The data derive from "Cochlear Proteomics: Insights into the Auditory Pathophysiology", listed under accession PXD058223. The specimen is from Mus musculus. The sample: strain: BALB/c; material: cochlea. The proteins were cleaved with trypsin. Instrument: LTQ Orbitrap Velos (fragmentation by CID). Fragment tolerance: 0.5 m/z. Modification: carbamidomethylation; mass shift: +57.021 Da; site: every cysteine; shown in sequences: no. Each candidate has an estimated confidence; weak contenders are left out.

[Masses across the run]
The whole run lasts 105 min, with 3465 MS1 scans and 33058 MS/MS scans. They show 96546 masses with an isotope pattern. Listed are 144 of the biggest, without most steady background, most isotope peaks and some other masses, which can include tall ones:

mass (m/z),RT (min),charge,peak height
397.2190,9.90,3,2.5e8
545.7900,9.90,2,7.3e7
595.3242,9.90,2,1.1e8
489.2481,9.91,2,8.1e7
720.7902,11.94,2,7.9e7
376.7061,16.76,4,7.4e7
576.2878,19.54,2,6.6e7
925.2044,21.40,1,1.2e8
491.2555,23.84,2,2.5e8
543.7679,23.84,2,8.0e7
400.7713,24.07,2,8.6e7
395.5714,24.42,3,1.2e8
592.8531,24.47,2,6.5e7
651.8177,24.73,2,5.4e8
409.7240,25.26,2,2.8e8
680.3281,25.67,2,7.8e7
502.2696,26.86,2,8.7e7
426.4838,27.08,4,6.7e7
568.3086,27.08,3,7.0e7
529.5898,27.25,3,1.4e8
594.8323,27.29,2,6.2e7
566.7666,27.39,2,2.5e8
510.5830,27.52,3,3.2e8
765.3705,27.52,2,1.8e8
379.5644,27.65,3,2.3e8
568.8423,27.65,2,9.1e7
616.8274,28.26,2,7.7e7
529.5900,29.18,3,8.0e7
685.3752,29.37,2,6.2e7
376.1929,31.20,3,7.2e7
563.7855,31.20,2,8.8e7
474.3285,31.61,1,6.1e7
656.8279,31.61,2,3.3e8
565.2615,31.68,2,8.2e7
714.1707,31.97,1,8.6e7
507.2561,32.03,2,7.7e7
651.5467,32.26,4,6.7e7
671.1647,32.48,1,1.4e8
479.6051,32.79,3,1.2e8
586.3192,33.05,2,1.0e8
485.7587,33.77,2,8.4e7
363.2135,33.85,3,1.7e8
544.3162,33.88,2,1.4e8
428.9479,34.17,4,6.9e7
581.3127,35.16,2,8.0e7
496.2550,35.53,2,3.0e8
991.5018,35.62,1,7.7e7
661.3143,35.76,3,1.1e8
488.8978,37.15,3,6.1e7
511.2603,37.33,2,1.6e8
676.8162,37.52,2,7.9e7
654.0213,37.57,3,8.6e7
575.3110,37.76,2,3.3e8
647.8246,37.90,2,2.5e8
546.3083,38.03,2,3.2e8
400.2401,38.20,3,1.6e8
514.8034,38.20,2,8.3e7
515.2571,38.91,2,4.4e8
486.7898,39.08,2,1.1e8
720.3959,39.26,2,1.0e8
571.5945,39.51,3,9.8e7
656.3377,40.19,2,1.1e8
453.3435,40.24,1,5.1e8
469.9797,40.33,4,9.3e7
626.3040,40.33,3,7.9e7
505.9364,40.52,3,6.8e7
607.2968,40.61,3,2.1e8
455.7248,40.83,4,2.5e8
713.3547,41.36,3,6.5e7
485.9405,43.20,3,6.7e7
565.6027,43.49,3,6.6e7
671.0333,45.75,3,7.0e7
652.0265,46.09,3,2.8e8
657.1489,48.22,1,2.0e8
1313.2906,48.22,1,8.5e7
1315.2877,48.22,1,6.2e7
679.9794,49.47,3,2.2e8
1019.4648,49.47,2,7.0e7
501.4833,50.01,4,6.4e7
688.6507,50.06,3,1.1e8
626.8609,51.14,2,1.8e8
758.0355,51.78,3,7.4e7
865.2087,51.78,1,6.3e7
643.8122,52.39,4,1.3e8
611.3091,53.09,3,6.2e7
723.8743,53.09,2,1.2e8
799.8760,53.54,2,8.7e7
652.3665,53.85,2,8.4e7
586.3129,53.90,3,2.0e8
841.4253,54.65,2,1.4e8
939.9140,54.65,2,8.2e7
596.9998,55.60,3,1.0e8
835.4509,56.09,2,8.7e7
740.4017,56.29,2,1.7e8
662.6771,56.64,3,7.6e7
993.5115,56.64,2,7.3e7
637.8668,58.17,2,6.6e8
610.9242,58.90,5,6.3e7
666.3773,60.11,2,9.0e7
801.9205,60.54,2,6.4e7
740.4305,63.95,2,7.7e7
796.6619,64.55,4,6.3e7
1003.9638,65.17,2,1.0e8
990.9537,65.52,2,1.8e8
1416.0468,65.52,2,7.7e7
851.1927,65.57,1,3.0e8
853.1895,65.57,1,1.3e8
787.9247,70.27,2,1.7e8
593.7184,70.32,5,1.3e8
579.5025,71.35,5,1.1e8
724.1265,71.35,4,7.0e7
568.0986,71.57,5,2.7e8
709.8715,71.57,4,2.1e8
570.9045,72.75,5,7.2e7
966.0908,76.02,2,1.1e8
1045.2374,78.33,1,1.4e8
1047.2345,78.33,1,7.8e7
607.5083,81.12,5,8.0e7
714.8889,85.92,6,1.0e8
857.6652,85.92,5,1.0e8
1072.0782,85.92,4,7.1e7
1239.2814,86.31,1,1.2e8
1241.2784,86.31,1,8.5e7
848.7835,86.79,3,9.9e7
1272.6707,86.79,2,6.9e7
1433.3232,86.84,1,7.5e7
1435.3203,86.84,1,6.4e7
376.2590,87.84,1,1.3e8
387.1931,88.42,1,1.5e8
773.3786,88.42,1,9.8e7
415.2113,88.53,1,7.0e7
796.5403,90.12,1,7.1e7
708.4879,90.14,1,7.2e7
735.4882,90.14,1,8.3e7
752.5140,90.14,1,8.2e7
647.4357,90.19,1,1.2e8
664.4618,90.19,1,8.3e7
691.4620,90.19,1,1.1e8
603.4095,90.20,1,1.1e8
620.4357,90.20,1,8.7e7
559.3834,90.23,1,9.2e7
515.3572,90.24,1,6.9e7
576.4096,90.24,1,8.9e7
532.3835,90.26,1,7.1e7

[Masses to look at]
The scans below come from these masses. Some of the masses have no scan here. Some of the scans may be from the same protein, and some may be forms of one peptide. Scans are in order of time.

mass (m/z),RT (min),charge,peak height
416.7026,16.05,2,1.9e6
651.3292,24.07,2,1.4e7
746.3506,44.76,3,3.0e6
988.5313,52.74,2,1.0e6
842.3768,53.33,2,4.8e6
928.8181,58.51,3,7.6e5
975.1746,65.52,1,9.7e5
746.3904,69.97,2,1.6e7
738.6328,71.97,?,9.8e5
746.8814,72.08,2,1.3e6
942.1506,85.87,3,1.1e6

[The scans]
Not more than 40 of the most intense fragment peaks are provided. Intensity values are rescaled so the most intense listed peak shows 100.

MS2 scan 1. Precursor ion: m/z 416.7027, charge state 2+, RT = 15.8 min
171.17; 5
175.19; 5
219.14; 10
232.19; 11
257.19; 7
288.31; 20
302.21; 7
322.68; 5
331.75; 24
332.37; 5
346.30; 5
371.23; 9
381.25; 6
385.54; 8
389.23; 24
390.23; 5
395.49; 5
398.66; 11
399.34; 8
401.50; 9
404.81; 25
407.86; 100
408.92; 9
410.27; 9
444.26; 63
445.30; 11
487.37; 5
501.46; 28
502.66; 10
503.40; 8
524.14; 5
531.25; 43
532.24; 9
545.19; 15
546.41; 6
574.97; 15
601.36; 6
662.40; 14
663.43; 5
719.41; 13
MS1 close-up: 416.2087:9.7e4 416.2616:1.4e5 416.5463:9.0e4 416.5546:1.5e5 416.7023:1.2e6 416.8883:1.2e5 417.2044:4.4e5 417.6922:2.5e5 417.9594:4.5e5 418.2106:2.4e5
Assignments: b2 at 171.17; y1 at 175.19; y2 at 232.19; y5-H2O^2+ at 257.19; b3 at 302.21; y6-H2O^2+ at 322.68; y6^2+ at 331.75; b4-H2O at 371.23; b4 at 389.23; b4 isotope at 390.23; prec-H2O^2+ at 407.86; y4 at 444.26; y4 isotope at 445.30; y5 at 531.25; y5 isotope at 532.24; b6 at 601.36; y6 at 662.40; y6 isotope at 663.43; y7 at 719.41
Ranked matches:
1. LGMSPDGR | 0.99
From: Cell adhesion molecule CEACAM16 (Ceacam16, E9QA28)

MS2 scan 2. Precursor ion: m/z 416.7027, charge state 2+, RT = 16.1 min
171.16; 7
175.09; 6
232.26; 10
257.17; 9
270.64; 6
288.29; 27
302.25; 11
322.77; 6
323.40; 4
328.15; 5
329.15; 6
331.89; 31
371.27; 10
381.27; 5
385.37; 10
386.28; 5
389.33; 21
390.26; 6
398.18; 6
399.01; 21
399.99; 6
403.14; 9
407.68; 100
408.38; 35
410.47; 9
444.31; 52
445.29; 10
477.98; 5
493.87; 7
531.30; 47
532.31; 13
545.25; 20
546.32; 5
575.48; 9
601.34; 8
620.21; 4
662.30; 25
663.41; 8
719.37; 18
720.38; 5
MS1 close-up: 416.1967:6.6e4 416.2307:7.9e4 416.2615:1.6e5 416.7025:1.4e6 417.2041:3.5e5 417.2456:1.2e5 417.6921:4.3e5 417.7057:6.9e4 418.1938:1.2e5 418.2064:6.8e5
The same precursor as scan 1 and at about the same time. Shared peaks include that scan's b6, y1, y2, y4, y5, y6, y6^2+ and y7.
Assignments: b2 at 171.16; y1 at 175.09; y2 at 232.26; y5-H2O^2+ at 257.17; b3 at 302.25; y3-H2O at 329.15; y6^2+ at 331.89; b4-H2O at 371.27; b4 at 389.33; b4 isotope at 390.26; prec-H2O^2+ at 407.68; y4 at 444.31; y4 isotope at 445.29; y5 at 531.30; y5 isotope at 532.31; b6 at 601.34; y6 at 662.30; y6 isotope at 663.41; y7 at 719.37; y7 isotope at 720.38
Ranked matches:
1. LGMSPDGR | 0.99
From: Cell adhesion molecule CEACAM16 (Ceacam16, E9QA28)

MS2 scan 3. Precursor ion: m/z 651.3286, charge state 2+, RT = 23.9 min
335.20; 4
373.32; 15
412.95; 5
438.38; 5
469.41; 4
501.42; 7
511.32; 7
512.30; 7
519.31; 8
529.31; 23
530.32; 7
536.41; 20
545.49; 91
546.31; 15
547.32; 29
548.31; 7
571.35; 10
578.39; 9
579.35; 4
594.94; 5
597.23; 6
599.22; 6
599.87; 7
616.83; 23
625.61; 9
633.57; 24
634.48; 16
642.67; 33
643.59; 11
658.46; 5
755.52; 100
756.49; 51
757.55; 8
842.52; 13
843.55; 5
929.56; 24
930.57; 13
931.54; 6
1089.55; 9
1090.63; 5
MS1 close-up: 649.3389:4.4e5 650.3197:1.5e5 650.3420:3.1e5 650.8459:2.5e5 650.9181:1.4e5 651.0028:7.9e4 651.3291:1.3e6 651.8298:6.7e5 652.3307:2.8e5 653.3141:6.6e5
Assignments: b3 at 373.32; a5 at 519.31; b5-H2O at 529.31; y10-H2O^2+ at 536.41; y10^2+ at 545.49; b5 at 547.32; b5 isotope at 548.31; y5 at 571.35; y11^2+ at 594.94; prec-H2O^2+ at 642.67; y6 at 658.46; y7 at 755.52; y7 isotope at 756.49; y8 at 842.52; y8 isotope at 843.55; y9 at 929.56; y9 isotope at 930.57; y10 at 1089.55; y10 isotope at 1090.63
Ranked matches:
1. LVCSSPSPAEVR | 0.99
From: Cell adhesion molecule CEACAM16 (Ceacam16, E9QA28)

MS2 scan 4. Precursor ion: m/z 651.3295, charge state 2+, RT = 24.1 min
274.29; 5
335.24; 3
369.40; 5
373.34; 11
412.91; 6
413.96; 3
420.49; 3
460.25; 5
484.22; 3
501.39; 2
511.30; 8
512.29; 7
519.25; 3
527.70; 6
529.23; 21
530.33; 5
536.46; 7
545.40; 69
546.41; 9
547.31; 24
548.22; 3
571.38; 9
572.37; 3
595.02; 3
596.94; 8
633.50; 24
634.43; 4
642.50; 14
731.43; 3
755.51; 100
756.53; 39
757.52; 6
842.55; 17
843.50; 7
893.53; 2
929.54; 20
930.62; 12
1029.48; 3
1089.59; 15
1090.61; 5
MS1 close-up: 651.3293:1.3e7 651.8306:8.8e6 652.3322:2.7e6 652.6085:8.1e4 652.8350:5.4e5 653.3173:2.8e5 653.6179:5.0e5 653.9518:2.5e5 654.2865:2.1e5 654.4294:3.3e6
The same precursor as scan 3 and at about the same time. Shared peaks include that scan's b5, y5, y7, y8, y9, y10, y10^2+ and y11^2+.
Assignments: y2 at 274.29; b3 at 373.34; b4 at 460.25; a5 at 519.25; b5-H2O at 529.23; y10^2+ at 545.40; b5 at 547.31; b5 isotope at 548.22; y5 at 571.38; y5 isotope at 572.37; y11^2+ at 595.02; prec-H2O^2+ at 642.50; b7 at 731.43; y7 at 755.51; y7 isotope at 756.53; y8 at 842.55; y8 isotope at 843.50; y9 at 929.54; y9 isotope at 930.62; y10 at 1089.59; y10 isotope at 1090.61
Ranked matches:
1. LVCSSPSPAEVR | 0.99
From: Cell adhesion molecule CEACAM16 (Ceacam16, E9QA28)

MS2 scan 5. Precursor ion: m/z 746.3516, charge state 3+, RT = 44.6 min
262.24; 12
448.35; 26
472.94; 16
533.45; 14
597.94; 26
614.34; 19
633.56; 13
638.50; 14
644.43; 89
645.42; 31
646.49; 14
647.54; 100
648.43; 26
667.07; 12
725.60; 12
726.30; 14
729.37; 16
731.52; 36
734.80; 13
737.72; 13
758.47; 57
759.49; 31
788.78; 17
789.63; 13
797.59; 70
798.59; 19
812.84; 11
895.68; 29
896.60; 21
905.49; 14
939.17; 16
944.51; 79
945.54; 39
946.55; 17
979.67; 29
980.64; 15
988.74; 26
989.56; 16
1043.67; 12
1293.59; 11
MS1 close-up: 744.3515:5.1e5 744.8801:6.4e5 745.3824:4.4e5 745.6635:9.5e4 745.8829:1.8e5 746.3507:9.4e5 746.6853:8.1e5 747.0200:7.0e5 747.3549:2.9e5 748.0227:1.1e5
Assignments: y2 at 262.24; y4 at 448.35; y8^2+ at 472.94; b9^2+ at 533.45; b10^2+ at 597.94; b6 at 614.34; b11-H2O^2+ at 638.50; y6 at 644.43; y6 isotope at 645.42; b11^2+ at 647.54; y11^2+ at 667.07; y7 at 758.47; y7 isotope at 759.49; b13^2+ at 797.59; y13^2+ at 812.84; b15^2+ at 895.68; b8 at 905.49; b16^2+ at 939.17; y8 at 944.51; y8 isotope at 945.54; b17-H2O^2+ at 979.67; b17^2+ at 988.74; y9 at 1043.67; b11 at 1293.59
Ranked matches:
1. REEAGAYQCEVWNPVSVSR | 0.99
From: Cell adhesion molecule CEACAM16 (Ceacam16, E9QA28)

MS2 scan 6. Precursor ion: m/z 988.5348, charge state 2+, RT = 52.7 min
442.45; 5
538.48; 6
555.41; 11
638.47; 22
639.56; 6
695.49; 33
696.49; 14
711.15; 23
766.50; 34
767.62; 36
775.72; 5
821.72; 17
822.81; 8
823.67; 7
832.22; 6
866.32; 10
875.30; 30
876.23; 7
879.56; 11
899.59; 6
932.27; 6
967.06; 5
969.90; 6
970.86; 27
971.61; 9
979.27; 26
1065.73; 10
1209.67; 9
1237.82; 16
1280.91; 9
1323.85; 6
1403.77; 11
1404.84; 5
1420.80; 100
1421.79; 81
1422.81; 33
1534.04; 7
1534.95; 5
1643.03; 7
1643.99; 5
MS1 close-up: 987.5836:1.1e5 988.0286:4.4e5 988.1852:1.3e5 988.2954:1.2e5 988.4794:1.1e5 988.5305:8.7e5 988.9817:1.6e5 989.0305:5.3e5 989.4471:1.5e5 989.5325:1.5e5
Assignments: b4 at 442.45; b5-NH3 at 538.48; b5 at 555.41; y6 at 638.47; y6 isotope at 639.56; y7 at 695.49; y7 isotope at 696.49; y14^2+ at 711.15; y8 at 766.50; y15^2+ at 767.62; y17-H2O^2+ at 866.32; y17^2+ at 875.30; y9 at 879.56; prec-H2O^2+ at 979.27; y10 at 1065.73; b11 at 1209.67; b12 at 1280.91; y13 at 1323.85; y14-NH3 at 1403.77; y14-NH3 isotope at 1404.84; y14 at 1420.80; y14 isotope at 1421.79; y15 at 1534.04; y15 isotope at 1534.95; b16 at 1643.03
Ranked matches:
1. LLSQLPSGNWIAGPAHTGR isolated at M+1 | 0.95
From: Cell adhesion molecule CEACAM16 (Ceacam16, E9QA28)

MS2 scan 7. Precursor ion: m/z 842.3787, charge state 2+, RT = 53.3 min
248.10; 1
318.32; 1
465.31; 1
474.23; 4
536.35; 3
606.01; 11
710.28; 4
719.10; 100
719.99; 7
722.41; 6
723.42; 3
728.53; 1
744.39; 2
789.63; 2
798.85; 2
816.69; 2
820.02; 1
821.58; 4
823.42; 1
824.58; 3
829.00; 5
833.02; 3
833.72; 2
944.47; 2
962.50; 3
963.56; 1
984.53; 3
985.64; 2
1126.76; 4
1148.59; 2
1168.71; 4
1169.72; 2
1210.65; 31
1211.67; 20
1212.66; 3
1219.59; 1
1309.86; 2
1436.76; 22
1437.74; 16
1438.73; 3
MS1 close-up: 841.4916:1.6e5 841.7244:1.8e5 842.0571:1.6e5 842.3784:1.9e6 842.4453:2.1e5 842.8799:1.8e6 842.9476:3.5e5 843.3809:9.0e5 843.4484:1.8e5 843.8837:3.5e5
Assignments: b2 at 248.10; y3 at 318.32; y4 at 465.31; b4 at 474.23; y5 at 536.35; y10^2+ at 606.01; y12^2+ at 719.10; y6 at 722.41; y6 isotope at 723.42; y7 at 821.58; b8-H2O at 944.47; b8 at 962.50; b8 isotope at 963.56; y8 at 984.53; y8 isotope at 985.64; b9 at 1148.59; y10 at 1210.65; y10 isotope at 1211.67; b10 at 1219.59; y12 at 1436.76; y12 isotope at 1437.74
Ranked matches:
1. SCPEPEYVWAFNGK | 0.99
From: Cell adhesion molecule CEACAM16 (Ceacam16, E9QA28)

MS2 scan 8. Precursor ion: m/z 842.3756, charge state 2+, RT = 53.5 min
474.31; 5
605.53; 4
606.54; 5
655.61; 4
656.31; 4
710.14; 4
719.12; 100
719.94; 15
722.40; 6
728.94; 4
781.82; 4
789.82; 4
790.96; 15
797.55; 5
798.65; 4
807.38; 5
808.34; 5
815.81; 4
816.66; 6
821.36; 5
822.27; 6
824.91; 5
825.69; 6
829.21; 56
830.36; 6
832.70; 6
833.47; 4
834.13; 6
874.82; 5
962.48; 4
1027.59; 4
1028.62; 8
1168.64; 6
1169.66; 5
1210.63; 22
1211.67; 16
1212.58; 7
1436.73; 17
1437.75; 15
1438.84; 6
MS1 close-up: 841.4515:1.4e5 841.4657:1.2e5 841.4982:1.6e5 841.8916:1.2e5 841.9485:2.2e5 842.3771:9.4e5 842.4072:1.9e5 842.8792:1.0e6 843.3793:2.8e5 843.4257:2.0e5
The same precursor as scan 7 and at about the same time. Recurring here: scan 7's b4, b8, y6, y7, y10, y12 and y12^2+.
Assignments: b4 at 474.31; y12^2+ at 719.12; y6 at 722.40; y7 at 821.36; b8 at 962.48; y10 at 1210.63; y10 isotope at 1211.67; y12 at 1436.73; y12 isotope at 1437.75
Ranked matches:
1. SCPEPEYVWAFNGK | 0.90
From: Cell adhesion molecule CEACAM16 (Ceacam16, E9QA28)

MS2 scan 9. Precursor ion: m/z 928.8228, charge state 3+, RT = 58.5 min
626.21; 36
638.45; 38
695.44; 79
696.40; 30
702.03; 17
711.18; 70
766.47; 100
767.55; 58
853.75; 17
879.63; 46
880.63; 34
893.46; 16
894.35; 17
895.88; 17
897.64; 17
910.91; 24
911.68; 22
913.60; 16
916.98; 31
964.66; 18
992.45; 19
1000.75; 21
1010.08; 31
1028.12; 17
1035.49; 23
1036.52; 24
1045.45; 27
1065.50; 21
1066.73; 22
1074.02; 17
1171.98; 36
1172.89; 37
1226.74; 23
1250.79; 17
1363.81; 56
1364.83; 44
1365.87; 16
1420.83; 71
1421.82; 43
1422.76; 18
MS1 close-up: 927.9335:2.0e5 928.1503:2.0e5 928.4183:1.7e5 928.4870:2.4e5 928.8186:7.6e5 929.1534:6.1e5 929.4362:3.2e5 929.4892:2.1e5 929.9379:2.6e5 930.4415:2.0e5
Assignments: b12^2+ at 626.21; y6 at 638.45; y7 at 695.44; y7 isotope at 696.40; y8 at 766.47; y8 isotope at 767.55; y9 at 879.63; b19^2+ at 1010.08; b10 at 1035.49; b20-H2O^2+ at 1036.52; b20^2+ at 1045.45; y20^2+ at 1066.73; b21^2+ at 1074.02; y22^2+ at 1171.98; b24^2+ at 1226.74; b12 at 1250.79; b13 at 1363.81; b13 isotope at 1364.83
Ranked matches:
1. GPASEPNRLLSQLPSGN(+0.98)WIAGPAHTGR | 0.55
2. GPASEPN(+0.98)RLLSQLPSGNWIAGPAHTGR | 0.15
3. GPASEPNRLLSQ(+0.98)LPSGNWIAGPAHTGR | 0.10
4. something unlisted | 0.20
From: Cell adhesion molecule CEACAM16 (Ceacam16, E9QA28)

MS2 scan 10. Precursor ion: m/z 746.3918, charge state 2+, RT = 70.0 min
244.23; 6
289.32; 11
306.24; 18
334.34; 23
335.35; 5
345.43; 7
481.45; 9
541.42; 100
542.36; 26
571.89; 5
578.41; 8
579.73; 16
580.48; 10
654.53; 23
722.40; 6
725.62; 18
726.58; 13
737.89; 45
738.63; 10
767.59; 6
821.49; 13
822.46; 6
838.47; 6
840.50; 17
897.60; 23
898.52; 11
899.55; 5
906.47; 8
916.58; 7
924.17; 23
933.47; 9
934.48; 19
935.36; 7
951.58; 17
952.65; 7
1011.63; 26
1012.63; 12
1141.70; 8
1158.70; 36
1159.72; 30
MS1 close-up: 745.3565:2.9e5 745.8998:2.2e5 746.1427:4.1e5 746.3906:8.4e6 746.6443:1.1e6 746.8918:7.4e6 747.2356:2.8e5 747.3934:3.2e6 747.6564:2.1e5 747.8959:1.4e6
Assignments: a2 at 306.24; b2 at 334.34; y3 at 345.43; b3 at 481.45; y5 at 541.42; y5 isotope at 542.36; b4-NH3 at 578.41; y6 at 654.53; y7 at 725.62; b6 at 767.59; b7-NH3 at 821.49; b7-NH3 isotope at 822.46; b7 at 838.47; y8 at 840.50; y9 at 897.60; y9 isotope at 898.52; b8-H2O at 933.47; b8-NH3 at 934.48; b8-NH3 isotope at 935.36; b8 at 951.58; b8 isotope at 952.65; y10 at 1011.63; y10 isotope at 1012.63; y11-NH3 at 1141.70; y11 at 1158.70; y11 isotope at 1159.72
Ranked matches:
1. WFFNGDALPVAVR | 0.99
From: Cell adhesion molecule CEACAM16 (Ceacam16, E9QA28)

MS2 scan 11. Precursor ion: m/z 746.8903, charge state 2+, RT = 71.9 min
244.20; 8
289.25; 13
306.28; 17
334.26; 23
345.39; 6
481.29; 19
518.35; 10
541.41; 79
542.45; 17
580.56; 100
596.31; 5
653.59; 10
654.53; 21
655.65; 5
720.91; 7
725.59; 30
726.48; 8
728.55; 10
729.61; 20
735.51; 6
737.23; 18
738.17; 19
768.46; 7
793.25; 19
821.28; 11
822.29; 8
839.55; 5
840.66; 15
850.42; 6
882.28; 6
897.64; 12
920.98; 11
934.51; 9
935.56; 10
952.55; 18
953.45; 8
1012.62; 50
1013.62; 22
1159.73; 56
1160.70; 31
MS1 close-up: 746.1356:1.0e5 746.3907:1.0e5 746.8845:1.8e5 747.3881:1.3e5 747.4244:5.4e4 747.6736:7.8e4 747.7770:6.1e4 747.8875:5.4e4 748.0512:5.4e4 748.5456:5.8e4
Relative to scan 10, this peptide measures about 1.00 Da heavier. The peaks in common include scan 10's b2, b3, y3, y5, y6, y7, y8 and y9.
Assignments: a2 at 306.28; b2 at 334.26; y3 at 345.39; b3 at 481.29; y5 at 541.41; y5 isotope at 542.45; y11^2+ at 580.56; b4 at 596.31; y6 at 654.53; y6 isotope at 655.65; y7 at 725.59; y7 isotope at 726.48; prec-H2O^2+ at 738.17; b6 at 768.46; b7 at 839.55; y8 at 840.66; y9 at 897.64; b8-H2O at 934.51; b8-NH3 at 935.56; b8 at 952.55; b8 isotope at 953.45; y10 at 1012.62; y10 isotope at 1013.62; y11 at 1159.73; y11 isotope at 1160.70
Ranked matches:
1. WFFN(+0.98)GDALPVAVR | 0.99
From: Cell adhesion molecule CEACAM16 (Ceacam16, E9QA28)

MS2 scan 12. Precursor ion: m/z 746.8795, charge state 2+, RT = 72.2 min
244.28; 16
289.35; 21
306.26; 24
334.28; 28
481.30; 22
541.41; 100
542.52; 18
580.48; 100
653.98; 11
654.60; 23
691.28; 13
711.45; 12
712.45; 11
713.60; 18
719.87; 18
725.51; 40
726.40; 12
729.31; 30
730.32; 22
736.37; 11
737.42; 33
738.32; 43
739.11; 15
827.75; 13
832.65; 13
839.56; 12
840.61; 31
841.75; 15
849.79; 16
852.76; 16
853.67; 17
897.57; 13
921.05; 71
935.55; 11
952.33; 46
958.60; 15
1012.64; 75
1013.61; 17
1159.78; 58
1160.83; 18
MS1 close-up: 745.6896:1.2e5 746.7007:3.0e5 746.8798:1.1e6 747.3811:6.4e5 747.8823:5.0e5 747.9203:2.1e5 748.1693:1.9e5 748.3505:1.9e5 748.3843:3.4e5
Same precursor as scan 11 and at about the same time. Recurring here: scan 11's y5, y6, y7, y8, y9, y10, y11 and y11^2+.
Assignments: a2 at 306.26; b2 at 334.28; b3 at 481.30; y5 at 541.41; y5 isotope at 542.52; y11^2+ at 580.48; y12^2+ at 653.98; y6 at 654.60; y7 at 725.51; y7 isotope at 726.40; prec-H2O^2+ at 738.32; b7 at 839.56; y8 at 840.61; y8 isotope at 841.75; y9 at 897.57; b8-NH3 at 935.55; y10 at 1012.64; y10 isotope at 1013.61; y11 at 1159.78; y11 isotope at 1160.83
Ranked matches:
1. WFFN(+0.98)GDALPVAVR | 0.99
From: Cell adhesion molecule CEACAM16 (Ceacam16, E9QA28)

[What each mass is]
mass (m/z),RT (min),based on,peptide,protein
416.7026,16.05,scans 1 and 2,LGMSPDGR,Ceacam16
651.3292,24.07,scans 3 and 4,LVCSSPSPAEVR,Ceacam16
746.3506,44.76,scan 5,REEAGAYQCEVWNPVSVSR,Ceacam16
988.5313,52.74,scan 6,LLSQLPSGNWIAGPAHTGR isolated at M+1,Ceacam16
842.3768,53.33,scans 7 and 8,SCPEPEYVWAFNGK,Ceacam16
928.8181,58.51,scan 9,GPASEPNRLLSQLPSGN(+0.98)WIAGPAHTGR (uncertain),Ceacam16
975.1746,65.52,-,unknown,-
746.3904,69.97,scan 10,WFFNGDALPVAVR,Ceacam16
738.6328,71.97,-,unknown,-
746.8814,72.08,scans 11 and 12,WFFN(+0.98)GDALPVAVR,Ceacam16
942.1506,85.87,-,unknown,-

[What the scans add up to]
- Scans 1, 2, 3, 4, 5, 6, 7, 8, 9, 10, 11 and 12: 7 peptides of Cell adhesion molecule CEACAM16 (Ceacam16, E9QA28). These scans cover residues 153-185, 194-212, 257-270 and 354-380 of its 426 residues.